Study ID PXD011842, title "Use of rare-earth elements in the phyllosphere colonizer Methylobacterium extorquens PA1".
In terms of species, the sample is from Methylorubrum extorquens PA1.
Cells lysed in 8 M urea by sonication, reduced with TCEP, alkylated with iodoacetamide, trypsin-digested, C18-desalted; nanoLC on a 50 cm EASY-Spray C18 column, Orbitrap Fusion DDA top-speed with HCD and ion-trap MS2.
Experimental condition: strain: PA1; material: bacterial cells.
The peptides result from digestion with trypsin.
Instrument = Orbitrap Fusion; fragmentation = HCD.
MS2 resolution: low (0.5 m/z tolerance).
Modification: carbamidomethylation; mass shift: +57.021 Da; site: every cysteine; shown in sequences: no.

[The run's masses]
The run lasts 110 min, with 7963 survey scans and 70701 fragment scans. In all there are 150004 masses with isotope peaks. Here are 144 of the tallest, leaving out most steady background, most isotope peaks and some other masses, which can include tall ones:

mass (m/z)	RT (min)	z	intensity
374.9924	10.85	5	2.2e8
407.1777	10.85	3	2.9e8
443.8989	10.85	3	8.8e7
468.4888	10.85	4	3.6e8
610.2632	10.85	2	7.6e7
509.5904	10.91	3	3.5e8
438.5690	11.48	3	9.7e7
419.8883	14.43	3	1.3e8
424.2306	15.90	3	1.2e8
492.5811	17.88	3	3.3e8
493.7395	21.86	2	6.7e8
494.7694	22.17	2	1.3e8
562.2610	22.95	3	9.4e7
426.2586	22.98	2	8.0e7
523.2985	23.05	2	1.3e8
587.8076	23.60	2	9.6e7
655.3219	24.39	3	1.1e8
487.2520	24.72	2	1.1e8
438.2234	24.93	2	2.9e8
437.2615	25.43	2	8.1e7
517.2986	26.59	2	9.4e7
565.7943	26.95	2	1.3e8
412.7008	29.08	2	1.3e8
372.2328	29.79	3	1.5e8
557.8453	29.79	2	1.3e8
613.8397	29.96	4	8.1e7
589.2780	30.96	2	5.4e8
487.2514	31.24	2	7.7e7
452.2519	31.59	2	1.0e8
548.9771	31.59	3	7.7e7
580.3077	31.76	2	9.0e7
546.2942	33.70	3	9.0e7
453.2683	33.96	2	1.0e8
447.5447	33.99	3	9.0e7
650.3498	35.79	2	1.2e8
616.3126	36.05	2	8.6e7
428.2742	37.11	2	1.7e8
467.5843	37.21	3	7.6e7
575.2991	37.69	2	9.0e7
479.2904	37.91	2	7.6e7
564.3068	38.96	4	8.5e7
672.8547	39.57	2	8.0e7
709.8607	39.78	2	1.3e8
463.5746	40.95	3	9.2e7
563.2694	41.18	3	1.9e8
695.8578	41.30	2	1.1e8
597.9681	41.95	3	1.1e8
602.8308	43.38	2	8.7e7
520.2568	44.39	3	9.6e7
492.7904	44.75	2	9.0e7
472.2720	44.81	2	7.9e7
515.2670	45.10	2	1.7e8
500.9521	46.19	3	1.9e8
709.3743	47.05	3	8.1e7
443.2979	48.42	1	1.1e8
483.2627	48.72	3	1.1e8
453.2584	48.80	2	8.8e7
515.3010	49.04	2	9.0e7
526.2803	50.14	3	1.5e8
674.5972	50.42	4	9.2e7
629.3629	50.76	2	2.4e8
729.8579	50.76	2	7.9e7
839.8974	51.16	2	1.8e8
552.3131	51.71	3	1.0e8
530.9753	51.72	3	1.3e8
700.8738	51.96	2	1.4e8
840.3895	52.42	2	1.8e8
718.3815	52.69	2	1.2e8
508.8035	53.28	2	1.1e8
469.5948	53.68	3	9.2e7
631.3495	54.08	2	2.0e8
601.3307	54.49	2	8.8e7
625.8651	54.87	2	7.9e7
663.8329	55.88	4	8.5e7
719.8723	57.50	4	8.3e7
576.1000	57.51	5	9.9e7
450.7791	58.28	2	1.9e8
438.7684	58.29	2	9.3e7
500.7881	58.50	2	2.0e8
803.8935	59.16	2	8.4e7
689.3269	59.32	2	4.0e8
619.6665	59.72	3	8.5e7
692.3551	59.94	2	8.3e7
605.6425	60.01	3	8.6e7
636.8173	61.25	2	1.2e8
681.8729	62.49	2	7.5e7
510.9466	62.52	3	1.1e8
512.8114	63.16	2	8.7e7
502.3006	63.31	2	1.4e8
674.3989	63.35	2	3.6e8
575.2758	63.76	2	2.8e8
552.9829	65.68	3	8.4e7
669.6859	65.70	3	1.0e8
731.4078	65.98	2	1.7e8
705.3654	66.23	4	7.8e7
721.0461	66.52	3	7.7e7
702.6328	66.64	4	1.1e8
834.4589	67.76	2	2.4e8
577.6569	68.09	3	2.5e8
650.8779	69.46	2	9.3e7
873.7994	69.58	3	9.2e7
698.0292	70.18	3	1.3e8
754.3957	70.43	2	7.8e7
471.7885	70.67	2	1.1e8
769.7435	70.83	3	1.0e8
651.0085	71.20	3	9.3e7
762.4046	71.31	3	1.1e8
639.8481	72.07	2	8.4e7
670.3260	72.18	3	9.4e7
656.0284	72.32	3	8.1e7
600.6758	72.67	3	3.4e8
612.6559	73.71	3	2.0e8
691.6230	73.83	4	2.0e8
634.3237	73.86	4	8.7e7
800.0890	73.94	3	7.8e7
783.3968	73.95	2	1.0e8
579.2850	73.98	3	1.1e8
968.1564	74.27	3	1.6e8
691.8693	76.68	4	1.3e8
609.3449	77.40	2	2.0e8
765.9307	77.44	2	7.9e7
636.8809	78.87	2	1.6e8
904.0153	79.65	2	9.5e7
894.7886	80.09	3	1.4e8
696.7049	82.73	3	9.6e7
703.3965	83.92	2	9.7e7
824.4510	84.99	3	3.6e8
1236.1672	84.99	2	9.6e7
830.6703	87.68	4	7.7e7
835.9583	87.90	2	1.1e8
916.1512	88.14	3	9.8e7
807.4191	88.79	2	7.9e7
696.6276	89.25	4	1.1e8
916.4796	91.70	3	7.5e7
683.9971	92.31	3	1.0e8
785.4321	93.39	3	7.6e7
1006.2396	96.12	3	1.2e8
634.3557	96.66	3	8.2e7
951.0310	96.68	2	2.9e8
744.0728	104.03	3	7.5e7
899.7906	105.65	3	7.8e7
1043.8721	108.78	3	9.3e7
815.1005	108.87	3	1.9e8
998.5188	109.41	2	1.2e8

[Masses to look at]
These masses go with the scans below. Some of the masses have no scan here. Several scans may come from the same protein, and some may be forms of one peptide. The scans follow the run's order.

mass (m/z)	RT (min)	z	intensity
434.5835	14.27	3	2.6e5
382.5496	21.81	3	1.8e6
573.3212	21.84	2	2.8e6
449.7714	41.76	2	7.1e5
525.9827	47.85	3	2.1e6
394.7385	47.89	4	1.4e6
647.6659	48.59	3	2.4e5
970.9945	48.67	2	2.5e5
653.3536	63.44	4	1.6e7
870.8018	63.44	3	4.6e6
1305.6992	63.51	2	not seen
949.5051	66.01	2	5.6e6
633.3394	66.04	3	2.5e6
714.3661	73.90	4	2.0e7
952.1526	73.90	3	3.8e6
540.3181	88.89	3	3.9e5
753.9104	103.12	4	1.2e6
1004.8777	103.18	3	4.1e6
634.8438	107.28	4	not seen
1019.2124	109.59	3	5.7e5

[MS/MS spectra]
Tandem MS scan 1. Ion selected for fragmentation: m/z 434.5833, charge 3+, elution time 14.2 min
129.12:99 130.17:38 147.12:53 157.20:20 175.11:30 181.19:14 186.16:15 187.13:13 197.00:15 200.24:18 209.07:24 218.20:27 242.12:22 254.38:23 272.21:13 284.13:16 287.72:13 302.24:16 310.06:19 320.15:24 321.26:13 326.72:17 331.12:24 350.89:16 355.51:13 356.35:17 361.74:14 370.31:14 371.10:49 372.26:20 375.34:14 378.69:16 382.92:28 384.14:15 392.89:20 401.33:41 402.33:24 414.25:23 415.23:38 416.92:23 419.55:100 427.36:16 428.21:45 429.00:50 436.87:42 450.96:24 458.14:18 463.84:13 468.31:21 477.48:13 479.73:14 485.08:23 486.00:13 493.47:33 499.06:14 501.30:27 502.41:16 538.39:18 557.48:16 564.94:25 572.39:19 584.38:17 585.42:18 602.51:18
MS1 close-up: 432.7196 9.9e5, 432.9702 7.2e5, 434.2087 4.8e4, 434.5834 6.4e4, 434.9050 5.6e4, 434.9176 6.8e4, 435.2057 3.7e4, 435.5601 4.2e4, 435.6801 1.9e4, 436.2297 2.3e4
Ions assigned:
a1 or y1-H2O: 129.12
y1: 147.12
y2: 218.20
y7^2: 350.89
b7^2: 401.33
y4: 402.33
y8^2: 415.23
b8^2: 450.96
y5: 501.30
y6: 572.39
Matches:
1) RKMGEQAVALAK (0.99)

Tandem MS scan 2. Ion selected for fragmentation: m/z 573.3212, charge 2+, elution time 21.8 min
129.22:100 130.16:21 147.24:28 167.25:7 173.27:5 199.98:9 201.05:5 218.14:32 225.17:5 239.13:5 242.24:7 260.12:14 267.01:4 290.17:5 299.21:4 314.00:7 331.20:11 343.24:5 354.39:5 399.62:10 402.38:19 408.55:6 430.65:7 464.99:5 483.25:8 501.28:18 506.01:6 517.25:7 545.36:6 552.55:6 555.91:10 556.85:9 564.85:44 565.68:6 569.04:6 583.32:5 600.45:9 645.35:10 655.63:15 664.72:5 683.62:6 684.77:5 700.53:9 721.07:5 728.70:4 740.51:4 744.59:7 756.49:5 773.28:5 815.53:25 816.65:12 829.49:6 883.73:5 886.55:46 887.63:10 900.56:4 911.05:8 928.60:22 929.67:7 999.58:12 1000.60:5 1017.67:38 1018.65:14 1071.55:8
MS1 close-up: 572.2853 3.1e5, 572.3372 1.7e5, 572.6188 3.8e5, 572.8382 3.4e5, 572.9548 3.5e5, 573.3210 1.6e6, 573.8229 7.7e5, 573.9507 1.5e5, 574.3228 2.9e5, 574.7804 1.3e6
Against scan 1, this peptide measures about 156.10 Da lighter. Shared peaks include that scan's y1, y2, y4 and y5.
Ions assigned:
y1-H2O: 129.22
y1: 147.24
y2: 218.14
b2-H2O: 242.24
b2: 260.12
b3-H2O: 299.21
y3: 331.20
y4: 402.38
y5: 501.28
b6: 645.35
y7: 700.53
b7: 744.59
b8: 815.53
b8+i: 816.65
y8: 829.49
y9: 886.55
y9+i: 887.63
a9: 900.56
b9: 928.60
b9+i: 929.67
b10: 999.58
y10: 1017.67
y10+i: 1018.65
Matches:
1) KMGEQAVALAK (0.99)

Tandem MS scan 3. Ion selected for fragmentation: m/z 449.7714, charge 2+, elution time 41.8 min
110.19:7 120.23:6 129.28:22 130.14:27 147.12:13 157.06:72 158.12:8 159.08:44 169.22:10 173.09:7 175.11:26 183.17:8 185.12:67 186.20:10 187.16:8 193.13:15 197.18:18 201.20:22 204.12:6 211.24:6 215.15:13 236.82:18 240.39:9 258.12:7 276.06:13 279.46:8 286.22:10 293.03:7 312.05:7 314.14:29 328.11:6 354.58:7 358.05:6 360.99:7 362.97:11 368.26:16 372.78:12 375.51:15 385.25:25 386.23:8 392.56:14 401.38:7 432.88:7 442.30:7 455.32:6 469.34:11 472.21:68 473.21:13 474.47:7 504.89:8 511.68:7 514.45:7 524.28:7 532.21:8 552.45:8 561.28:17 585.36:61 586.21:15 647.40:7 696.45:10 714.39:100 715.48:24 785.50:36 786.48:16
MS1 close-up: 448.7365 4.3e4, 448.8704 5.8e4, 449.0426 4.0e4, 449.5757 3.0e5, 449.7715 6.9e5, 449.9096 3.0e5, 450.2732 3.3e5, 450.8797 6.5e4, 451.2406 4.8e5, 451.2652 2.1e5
Ions assigned:
a2 or y1-H2O: 157.06
y1: 175.11
b2: 185.12
y4^2: 236.82
a3: 286.22
b3: 314.14
y3-NH3: 368.26
y3: 385.25
y3+i: 386.23
y4-NH3: 455.32
y4: 472.21
y4+i: 473.21
y5: 585.36
y5+i: 586.21
a7 or y6-H2O: 696.45
y6: 714.39
y6+i: 715.48
y7: 785.50
y7+i: 786.48
Matches:
1) LAEISPIR (0.99)

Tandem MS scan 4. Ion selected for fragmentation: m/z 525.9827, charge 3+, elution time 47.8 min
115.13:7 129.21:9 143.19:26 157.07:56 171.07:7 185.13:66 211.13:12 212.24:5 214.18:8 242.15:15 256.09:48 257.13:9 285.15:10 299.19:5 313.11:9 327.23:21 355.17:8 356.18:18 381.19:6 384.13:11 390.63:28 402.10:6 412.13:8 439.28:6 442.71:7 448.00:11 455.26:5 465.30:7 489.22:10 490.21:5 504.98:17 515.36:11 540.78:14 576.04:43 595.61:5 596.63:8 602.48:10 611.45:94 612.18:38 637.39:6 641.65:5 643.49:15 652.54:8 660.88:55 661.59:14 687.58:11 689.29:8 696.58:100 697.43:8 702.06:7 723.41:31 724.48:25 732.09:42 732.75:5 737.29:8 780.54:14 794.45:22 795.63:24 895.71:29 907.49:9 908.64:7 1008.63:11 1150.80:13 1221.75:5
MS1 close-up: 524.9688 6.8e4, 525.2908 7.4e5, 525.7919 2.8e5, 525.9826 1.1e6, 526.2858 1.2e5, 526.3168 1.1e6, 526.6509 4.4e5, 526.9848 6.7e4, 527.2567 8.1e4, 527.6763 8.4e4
Ions assigned:
a2 or y1-H2O: 157.07
b2: 185.13
b3: 256.09
b7^2: 285.15
a4: 327.23
b4: 355.17
y7-H2O^2: 439.28
y8^2: 504.98
y4: 515.36
y9^2: 540.78
y10^2: 576.04
y11-H2O^2: 602.48
y11^2: 611.45
y5: 643.49
y12^2: 660.88
y13-H2O^2: 687.58
y13^2: 696.58
y14^2: 732.09
y6: 780.54
y7: 895.71
y8: 1008.63
y10: 1150.80
y11: 1221.75
Matches:
1) LAAVAAAIDHKLNIR (0.99)

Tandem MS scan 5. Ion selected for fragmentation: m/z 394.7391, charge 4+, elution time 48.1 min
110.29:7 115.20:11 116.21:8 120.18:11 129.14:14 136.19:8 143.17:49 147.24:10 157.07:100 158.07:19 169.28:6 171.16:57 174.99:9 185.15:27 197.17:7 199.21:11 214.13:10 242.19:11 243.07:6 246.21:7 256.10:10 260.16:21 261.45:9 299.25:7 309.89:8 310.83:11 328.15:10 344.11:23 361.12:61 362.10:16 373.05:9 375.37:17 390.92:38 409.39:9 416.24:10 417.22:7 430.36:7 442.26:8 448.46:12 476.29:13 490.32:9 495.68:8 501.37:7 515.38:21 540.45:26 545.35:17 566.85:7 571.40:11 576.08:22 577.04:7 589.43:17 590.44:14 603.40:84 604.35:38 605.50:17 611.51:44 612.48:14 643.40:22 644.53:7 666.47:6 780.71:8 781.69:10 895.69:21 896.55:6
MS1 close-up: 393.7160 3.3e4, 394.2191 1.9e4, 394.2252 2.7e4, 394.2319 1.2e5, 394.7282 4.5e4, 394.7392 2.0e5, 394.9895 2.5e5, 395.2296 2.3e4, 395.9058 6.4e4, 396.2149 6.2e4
The same neutral mass as scan 4, in a different charge state and at about the same time. Recurring here: scan 4's b3, y4, y5, y6, y7, y9^2, y10^2 and y11^2.
Ions assigned:
immonium H: 110.29
a2 or y1-H2O: 157.07
y1: 174.99
b2: 185.15
b3: 256.10
y7^3: 299.25
y7^2: 448.46
y4: 515.38
y9^2: 540.45
y10-H2O^2: 566.85
y10^2: 576.08
y11^2: 611.51
y5: 643.40
y5+i: 644.53
y6: 780.71
y7: 895.69
y7+i: 896.55
Matches:
1) LAAVAAAIDHKLNIR (0.99)

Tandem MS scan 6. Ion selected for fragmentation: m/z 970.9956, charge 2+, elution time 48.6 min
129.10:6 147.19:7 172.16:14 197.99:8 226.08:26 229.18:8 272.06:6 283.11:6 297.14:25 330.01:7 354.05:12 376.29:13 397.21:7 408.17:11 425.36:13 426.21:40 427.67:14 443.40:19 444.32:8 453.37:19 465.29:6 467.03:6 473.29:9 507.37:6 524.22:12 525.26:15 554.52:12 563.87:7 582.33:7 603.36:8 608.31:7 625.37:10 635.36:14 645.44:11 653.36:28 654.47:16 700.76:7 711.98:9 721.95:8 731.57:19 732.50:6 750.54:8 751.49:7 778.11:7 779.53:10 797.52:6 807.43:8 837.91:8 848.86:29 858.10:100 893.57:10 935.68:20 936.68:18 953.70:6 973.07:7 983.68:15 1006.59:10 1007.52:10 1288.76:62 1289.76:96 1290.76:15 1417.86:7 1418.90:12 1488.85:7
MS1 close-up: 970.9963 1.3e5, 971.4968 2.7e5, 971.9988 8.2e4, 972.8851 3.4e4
Ions assigned:
y1: 147.19
a4: 297.14
y3: 376.29
a6: 425.36
b6: 453.37
b7-NH3: 507.37
b7: 524.22
y6: 603.36
a8: 625.37
b8-H2O: 635.36
b8: 653.36
y8: 731.57
b9: 750.54
a10: 779.53
b10: 807.43
y10 or b12: 935.68
y11 or b13: 1006.59
y15: 1288.76
y16: 1417.86
y17: 1488.85
Matches:
1) VGAPGAAEPGGAAGFGAGAVTQK (0.99)

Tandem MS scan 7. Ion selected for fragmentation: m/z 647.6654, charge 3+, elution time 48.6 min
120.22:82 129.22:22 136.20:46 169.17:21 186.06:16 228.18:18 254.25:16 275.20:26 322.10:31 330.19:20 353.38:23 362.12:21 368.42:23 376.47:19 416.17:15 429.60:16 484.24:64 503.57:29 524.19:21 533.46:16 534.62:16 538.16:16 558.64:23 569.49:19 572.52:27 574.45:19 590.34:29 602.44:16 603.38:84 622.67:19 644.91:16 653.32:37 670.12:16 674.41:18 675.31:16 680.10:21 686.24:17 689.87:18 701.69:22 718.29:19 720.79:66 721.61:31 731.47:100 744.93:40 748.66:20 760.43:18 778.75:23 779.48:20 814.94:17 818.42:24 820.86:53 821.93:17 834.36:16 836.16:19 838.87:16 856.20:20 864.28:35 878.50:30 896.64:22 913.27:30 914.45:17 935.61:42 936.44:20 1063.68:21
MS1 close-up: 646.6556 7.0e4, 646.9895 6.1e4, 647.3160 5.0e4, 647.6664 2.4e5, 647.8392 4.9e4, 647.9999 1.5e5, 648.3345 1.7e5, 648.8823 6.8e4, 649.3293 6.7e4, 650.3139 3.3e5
The same neutral mass as scan 6, in a different charge state and at about the same time. Recurring here: scan 6's b8, y6 and y8.
Ions assigned:
immonium F: 120.22
b3: 228.18
y2: 275.20
y6: 603.38
y15^2: 644.91
b8: 653.32
b17^2: 670.12
y7: 674.41
y8: 731.47
y17^2: 744.93
y9: 878.50
y10: 935.61
y10+i: 936.44
b14: 1063.68
Matches:
1) VGAPGAAEPGGAAGFGAGAVTQK (0.99)

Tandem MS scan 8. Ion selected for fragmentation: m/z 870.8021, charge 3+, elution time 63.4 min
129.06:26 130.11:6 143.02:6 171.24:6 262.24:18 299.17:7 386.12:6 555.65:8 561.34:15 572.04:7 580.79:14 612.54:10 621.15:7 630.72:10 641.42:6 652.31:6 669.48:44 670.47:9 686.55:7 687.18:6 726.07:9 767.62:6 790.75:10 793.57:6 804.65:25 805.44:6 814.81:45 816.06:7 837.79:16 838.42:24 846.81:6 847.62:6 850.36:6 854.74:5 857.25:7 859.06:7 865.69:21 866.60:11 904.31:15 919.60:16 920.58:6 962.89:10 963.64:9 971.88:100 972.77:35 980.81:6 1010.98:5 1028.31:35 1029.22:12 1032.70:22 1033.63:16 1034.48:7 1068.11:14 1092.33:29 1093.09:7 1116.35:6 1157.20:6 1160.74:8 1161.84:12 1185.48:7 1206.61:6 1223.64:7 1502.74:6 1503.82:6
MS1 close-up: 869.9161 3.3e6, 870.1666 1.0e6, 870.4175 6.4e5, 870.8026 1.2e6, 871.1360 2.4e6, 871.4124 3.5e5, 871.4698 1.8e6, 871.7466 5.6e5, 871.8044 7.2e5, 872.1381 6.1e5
Ions assigned:
b2: 171.24
y2: 262.24
b4: 299.17
y5: 561.34
y10^2: 580.79
b12^2: 612.54
y11^2: 630.72
b7: 669.48
b7+i: 670.47
b14^2: 726.07
y7: 804.65
y14^2: 816.06
b16^2: 846.81
b17^2: 904.31
y8: 919.60
y8+i: 920.58
y17^2: 971.88
b10: 980.81
y18^2: 1028.31
y9: 1032.70
y9+i: 1033.63
y19^2: 1092.33
y10: 1160.74
y21^2: 1185.48
b12: 1223.64
y13: 1502.74
y13+i: 1503.82
Matches:
1) VAAGEKLPLTQDQVKLDGWAVESR (0.99)

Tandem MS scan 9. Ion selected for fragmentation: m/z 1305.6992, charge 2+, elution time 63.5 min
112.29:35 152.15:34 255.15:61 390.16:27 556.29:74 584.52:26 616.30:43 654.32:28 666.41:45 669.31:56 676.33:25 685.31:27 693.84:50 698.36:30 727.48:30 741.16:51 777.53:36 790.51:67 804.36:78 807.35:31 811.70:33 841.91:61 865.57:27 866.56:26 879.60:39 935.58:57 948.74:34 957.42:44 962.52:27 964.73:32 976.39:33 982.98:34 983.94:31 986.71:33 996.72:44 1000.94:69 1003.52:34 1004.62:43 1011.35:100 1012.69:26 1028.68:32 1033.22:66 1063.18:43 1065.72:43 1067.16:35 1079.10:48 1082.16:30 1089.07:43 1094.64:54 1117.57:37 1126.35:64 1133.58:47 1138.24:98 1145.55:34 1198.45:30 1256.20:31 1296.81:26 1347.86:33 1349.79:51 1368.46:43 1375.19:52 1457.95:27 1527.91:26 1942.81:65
Ions assigned:
b6: 556.29
b7: 669.31
b13^2: 676.33
y12-H2O^2: 685.31
y7: 804.36
b9: 879.60
b10-H2O: 962.52
y23^2: 1256.20
prec-H2O^2: 1296.81
Matches:
1) VAAGEKLPLTQDQVKLDGWAVESR (0.90)

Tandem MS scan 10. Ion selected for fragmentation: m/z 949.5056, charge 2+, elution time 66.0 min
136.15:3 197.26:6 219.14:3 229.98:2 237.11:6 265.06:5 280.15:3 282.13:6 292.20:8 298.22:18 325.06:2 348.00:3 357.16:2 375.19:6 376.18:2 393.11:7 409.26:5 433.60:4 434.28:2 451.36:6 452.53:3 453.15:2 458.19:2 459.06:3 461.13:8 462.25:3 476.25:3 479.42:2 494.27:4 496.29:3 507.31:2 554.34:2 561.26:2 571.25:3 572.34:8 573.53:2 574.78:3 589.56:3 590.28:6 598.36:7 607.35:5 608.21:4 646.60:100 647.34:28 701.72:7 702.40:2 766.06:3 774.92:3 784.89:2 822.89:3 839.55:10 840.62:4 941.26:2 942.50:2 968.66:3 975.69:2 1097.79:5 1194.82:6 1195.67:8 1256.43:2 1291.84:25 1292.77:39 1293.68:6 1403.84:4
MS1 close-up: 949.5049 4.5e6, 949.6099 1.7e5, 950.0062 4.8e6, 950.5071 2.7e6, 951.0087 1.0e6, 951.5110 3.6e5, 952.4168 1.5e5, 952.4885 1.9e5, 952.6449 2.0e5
Ions assigned:
immonium Y: 136.15
b2-H2O: 197.26
b3-H2O: 298.22
a4: 451.36
y4: 458.19
b4: 479.42
y6-H2O: 554.34
y6: 572.34
y6+i: 573.53
b5-NH3: 590.28
b5: 607.35
y13^2: 646.60
y9: 839.55
y9+i: 840.62
y10: 968.66
y11: 1097.79
y12: 1194.82
b11-H2O: 1195.67
y13: 1291.84
Matches:
1) LTTYQPPEEGPLGGAIVR (0.90)

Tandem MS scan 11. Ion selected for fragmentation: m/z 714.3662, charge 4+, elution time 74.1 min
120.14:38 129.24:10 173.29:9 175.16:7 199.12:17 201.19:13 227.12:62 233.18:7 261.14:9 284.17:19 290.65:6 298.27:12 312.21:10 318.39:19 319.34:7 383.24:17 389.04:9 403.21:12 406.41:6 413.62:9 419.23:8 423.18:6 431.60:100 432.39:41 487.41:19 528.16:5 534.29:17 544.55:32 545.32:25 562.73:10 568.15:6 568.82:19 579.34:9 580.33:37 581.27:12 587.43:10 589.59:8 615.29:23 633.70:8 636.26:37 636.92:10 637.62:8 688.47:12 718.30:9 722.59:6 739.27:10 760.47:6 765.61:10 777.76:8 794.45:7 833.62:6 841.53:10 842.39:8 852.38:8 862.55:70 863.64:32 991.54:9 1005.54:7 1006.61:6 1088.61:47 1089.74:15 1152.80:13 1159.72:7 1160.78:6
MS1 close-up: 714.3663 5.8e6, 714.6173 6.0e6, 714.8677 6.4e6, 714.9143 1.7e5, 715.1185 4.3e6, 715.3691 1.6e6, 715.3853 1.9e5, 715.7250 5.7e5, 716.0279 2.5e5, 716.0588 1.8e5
Ions assigned:
immonium F: 120.14
y1: 175.16
b2: 201.19
b3-H2O: 284.17
y2: 312.21
y3: 383.24
y5: 579.34
y11^2: 580.33
y6: 636.26
y12^2: 636.92
b13^2: 718.30
y14^2: 739.27
y15-H2O^2: 794.45
y8: 862.55
y8+i: 863.64
y9: 991.54
b9: 1005.54
y10: 1088.61
y10+i: 1089.74
y11: 1159.72
y11+i: 1160.78
Matches:
1) LSTGFIKEEFPEGFIAPEPEGPVAHR (0.99)

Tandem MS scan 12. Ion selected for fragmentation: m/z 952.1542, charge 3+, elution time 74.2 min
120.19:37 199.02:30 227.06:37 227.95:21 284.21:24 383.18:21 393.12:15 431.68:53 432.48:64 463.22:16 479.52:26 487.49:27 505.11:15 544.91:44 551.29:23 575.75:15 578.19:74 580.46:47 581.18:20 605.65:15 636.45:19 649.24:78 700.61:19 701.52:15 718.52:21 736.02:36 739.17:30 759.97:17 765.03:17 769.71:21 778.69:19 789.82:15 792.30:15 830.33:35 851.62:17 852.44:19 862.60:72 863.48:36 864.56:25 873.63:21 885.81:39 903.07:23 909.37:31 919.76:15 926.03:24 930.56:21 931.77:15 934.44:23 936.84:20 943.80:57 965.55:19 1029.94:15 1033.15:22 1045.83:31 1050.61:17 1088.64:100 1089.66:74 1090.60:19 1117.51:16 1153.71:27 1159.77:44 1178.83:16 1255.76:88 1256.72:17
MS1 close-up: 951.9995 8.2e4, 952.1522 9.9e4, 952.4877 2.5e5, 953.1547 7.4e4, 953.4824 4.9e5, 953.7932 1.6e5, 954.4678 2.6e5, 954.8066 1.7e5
The same neutral mass as scan 11, in a different charge state and at about the same time. Shared peaks include that scan's b13^2, y6, y8, y10, y11, y11^2 and y14^2.
Ions assigned:
immonium F: 120.19
b3-H2O: 284.21
y3 or y7^2: 383.18
y10^2: 544.91
y11^2: 580.46
y6: 636.45
b13^2: 718.52
y14^2: 739.17
b14^2: 792.30
y8: 862.60
y8+i: 863.48
y24^3: 885.81
b19^2: 1045.83
y10: 1088.64
y10+i: 1089.66
y11: 1159.77
Matches:
1) LSTGFIKEEFPEGFIAPEPEGPVAHR (0.90)

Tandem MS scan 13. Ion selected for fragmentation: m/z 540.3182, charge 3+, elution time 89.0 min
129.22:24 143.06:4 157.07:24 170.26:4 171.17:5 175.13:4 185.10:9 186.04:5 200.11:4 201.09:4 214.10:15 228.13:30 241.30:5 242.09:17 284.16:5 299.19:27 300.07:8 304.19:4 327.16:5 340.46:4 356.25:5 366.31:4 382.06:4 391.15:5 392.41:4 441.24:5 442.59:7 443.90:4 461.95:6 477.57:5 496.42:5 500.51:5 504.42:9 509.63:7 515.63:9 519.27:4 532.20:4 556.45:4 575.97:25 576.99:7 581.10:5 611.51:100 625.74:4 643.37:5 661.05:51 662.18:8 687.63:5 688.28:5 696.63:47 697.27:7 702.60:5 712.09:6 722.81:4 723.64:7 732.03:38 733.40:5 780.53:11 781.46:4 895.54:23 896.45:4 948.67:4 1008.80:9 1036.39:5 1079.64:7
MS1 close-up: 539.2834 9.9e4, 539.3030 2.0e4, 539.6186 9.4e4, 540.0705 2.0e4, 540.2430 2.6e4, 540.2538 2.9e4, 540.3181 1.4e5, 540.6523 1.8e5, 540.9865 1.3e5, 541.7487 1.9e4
Compared with scan 5, this peptide measures about 43.01 Da heavier. Shared peaks include scan 5's y1, y5, y6, y7, y10^2 and y11^2. Moved by the same mass: scan 5's b2 to 228.13, b3 to 299.19.
Ions assigned:
a1: 129.22
b1: 157.07
y1: 175.13
b2: 228.13
b3: 299.19
y10^2: 575.97
y11^2: 611.51
y5: 643.37
y12^2: 661.05
y13^2: 696.63
y14^2: 732.03
y6: 780.53
y6+i: 781.46
y7: 895.54
y7+i: 896.45
y8: 1008.80
y9: 1079.64
Matches:
1) (+43.01)-LAAVAAAIDHKLNIR (0.85)

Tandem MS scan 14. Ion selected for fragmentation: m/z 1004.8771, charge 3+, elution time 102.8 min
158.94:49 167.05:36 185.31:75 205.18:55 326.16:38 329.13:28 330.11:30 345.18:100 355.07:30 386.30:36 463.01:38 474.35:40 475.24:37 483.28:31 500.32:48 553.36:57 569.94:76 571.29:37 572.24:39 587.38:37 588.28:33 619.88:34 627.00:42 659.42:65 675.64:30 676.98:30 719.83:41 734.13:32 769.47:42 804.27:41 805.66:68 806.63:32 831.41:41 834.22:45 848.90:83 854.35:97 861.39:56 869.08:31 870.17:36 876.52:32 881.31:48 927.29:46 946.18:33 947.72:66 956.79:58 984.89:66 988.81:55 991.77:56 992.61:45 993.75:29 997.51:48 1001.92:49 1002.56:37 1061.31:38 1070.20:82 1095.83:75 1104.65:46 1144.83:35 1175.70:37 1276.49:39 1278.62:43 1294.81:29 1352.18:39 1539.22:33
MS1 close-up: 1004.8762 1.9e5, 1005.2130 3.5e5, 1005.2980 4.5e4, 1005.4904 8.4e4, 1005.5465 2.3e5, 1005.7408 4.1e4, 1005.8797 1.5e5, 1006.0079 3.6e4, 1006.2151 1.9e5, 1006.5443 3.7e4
Ions assigned:
immonium W: 158.94
a2: 185.31
y6^2: 330.11
y3: 345.18
y4: 474.35
b4: 500.32
b5: 571.29
y5: 587.38
b11^2: 619.88
b13^2: 734.13
b7 or b14^2: 769.47
y7: 805.66
y7+i: 806.63
y16^2: 831.41
b16^2: 869.08
y8: 876.52
y9: 991.77
y10: 1104.65
y11: 1175.70
y12: 1276.49
Matches:
1) LVTWAPTRLEAIDAQATALDAFAIEGIR (0.99)

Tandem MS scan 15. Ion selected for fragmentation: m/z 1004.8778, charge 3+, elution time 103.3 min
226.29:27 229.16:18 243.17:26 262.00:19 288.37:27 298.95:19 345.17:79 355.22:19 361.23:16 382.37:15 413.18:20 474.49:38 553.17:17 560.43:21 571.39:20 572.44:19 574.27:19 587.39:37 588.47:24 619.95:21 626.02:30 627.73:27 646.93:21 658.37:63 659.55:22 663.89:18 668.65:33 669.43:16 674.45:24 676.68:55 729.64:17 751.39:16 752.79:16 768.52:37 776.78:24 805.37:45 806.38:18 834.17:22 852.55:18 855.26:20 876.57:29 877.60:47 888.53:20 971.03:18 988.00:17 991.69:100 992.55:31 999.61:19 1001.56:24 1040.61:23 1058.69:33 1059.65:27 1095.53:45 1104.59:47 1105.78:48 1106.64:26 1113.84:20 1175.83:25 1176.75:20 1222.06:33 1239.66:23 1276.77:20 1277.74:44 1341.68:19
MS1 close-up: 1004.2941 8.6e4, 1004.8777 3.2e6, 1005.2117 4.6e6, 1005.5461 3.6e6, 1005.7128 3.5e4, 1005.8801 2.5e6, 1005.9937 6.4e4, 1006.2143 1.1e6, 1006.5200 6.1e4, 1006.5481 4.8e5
Same precursor as scan 14 and at about the same time. Recurring here: that scan's y3, y4, y5, y7, y8, y9, y11 and y12.
Ions assigned:
y2: 288.37
y3: 345.17
y4: 474.49
b5: 571.39
y5: 587.39
b11^2: 619.95
y6: 658.37
y6+i: 659.55
b6: 668.65
y13^2: 674.45
b12^2: 676.68
y14-H2O^2: 729.64
b7-H2O: 751.39
y7: 805.37
y7+i: 806.38
y8: 876.57
y19^2: 988.00
y9: 991.69
y9+i: 992.55
y10 or b21^2: 1104.59
y21-H2O^2: 1113.84
y11: 1175.83
y11+i: 1176.75
y23^2: 1222.06
y12: 1276.77
Matches:
1) LVTWAPTRLEAIDAQATALDAFAIEGIR (0.99)

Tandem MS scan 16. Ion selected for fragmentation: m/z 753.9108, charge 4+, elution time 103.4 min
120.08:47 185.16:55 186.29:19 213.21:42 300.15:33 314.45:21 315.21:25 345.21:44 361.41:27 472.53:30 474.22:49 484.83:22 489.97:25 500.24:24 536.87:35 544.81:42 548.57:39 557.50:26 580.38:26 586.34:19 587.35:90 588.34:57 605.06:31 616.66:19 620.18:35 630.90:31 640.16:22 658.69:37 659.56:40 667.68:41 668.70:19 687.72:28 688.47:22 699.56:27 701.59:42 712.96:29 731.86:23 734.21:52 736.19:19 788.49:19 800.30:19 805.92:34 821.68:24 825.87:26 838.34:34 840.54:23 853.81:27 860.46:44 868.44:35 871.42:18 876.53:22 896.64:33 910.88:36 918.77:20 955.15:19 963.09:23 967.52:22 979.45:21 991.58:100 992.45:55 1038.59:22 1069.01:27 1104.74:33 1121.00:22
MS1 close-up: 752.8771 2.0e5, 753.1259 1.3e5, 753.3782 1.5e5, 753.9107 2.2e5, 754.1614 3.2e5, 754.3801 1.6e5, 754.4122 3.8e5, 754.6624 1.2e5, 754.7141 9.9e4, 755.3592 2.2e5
The same neutral mass as scan 15, in a different charge state and at about the same time. Recurring here: that scan's b11^2, y3, y4, y5, y6, y8 and y9.
Ions assigned:
immonium F: 120.08
a2: 185.16
b2: 213.21
b3: 314.45
y3: 345.21
y4: 474.22
b4: 500.24
y5: 587.35
b11^2: 620.18
y6: 658.69
b13^2: 734.21
y7-NH3: 788.49
y8: 876.53
b18^2: 955.15
y27^3: 967.52
y9: 991.58
y9+i: 992.45
b9: 1038.59
b20^2: 1069.01
y10 or b21^2: 1104.74
Matches:
1) LVTWAPTRLEAIDAQATALDAFAIEGIR (0.99)

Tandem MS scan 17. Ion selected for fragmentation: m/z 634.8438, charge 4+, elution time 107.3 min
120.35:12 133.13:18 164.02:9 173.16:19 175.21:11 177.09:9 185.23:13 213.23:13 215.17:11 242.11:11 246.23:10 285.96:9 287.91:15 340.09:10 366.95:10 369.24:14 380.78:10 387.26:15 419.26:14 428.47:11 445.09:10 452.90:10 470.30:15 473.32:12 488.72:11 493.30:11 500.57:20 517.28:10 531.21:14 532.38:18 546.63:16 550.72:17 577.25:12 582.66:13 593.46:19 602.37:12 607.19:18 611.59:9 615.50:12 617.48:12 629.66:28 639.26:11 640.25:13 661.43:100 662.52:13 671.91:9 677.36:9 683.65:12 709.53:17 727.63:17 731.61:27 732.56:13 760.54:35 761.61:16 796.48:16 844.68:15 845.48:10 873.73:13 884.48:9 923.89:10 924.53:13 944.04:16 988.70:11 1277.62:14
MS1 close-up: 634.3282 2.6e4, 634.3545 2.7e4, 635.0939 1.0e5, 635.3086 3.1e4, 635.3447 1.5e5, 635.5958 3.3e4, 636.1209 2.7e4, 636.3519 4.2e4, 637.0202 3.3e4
Ions assigned:
y1: 175.21
b2: 242.11
y6^2: 380.78
y3: 419.26
b8^2: 452.90
b4: 470.30
b9^2: 517.28
y4: 532.38
b11^2: 639.26
y5: 661.43
y5+i: 662.52
b13-H2O^2: 709.53
y6: 760.54
y6+i: 761.61
y8: 988.70
b11: 1277.62
Matches:
1) LQVEHPVTEMITGLDLVELMIR (0.99)

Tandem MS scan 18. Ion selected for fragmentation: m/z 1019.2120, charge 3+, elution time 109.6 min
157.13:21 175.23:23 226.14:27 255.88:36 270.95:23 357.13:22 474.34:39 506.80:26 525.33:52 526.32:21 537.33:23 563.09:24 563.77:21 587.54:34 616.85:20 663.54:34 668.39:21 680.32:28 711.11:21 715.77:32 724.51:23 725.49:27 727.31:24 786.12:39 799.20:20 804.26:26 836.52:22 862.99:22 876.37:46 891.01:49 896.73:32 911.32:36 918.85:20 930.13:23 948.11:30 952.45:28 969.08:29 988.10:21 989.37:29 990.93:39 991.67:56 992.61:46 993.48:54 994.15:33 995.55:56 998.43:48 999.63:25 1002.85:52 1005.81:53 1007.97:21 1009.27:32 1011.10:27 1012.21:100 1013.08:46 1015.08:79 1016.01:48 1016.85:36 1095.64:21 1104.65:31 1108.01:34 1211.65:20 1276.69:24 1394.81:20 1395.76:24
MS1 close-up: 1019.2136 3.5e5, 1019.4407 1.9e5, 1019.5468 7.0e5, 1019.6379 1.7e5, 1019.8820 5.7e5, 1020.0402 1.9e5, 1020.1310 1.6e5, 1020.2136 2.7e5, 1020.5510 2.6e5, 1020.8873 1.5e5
Ions assigned:
b1: 157.13
y1: 175.23
b3: 357.13
y4: 474.34
b4-H2O: 525.33
b4-H2O+i: 526.32
y5: 587.54
y8: 876.37
y19^2: 988.10
y9: 991.67
y10: 1104.65
y12: 1276.69
b12: 1394.81
Matches:
1) (+43.01)-LVTWAPTRLEAIDAQATALDAFAIEGIR (0.40)

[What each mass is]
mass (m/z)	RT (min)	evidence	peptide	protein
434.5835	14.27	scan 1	RKMGEQAVALAK	propionyl-CoA carboxylase (B7KT29)
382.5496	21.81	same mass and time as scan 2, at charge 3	KMGEQAVALAK	propionyl-CoA carboxylase (B7KT29)
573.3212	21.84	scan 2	KMGEQAVALAK	propionyl-CoA carboxylase (B7KT29)
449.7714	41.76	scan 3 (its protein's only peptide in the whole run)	LAEISPIR	Phage major capsid protein (A0AAX3WIW1) (rests on one peptide)
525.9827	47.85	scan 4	LAAVAAAIDHKLNIR	propionyl-CoA carboxylase (B7KT29)
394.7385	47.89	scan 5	LAAVAAAIDHKLNIR	propionyl-CoA carboxylase (B7KT29)
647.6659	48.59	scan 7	VGAPGAAEPGGAAGFGAGAVTQK	PHB depolymerase family esterase (A0AAX3WJM4)
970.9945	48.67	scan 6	VGAPGAAEPGGAAGFGAGAVTQK	PHB depolymerase family esterase (A0AAX3WJM4)
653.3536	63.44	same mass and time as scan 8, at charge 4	VAAGEKLPLTQDQVKLDGWAVESR	propionyl-CoA carboxylase (B7KT29)
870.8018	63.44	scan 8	VAAGEKLPLTQDQVKLDGWAVESR	propionyl-CoA carboxylase (B7KT29)
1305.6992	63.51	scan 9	VAAGEKLPLTQDQVKLDGWAVESR	propionyl-CoA carboxylase (B7KT29)
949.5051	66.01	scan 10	LTTYQPPEEGPLGGAIVR	propionyl-CoA carboxylase (B7KT29)
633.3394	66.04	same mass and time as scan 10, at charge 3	LTTYQPPEEGPLGGAIVR	propionyl-CoA carboxylase (B7KT29)
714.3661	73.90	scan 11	LSTGFIKEEFPEGFIAPEPEGPVAHR	propionyl-CoA carboxylase (B7KT29)
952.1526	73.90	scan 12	LSTGFIKEEFPEGFIAPEPEGPVAHR	propionyl-CoA carboxylase (B7KT29)
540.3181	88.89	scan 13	(+43.01)-LAAVAAAIDHKLNIR	propionyl-CoA carboxylase (B7KT29)
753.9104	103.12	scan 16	LVTWAPTRLEAIDAQATALDAFAIEGIR	propionyl-CoA carboxylase (B7KT29)
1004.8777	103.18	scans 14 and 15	LVTWAPTRLEAIDAQATALDAFAIEGIR	propionyl-CoA carboxylase (B7KT29)
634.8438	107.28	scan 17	LQVEHPVTEMITGLDLVELMIR	propionyl-CoA carboxylase (B7KT29)
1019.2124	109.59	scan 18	(+43.01)-LVTWAPTRLEAIDAQATALDAFAIEGIR (only a guess)	propionyl-CoA carboxylase (B7KT29), if the peptide is right

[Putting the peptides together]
- Scans 1, 2, 4, 5, 8, 9, 10, 11, 12, 13, 14, 15, 16 and 17: 8 peptides of propionyl-CoA carboxylase (Mchl_3221, B7KT29, Methylorubrum extorquens). These scans cover residues 253-264, 293-338, 355-372, 394-421 and 441-481 of its 667 residues. Scan 18 may belong here too.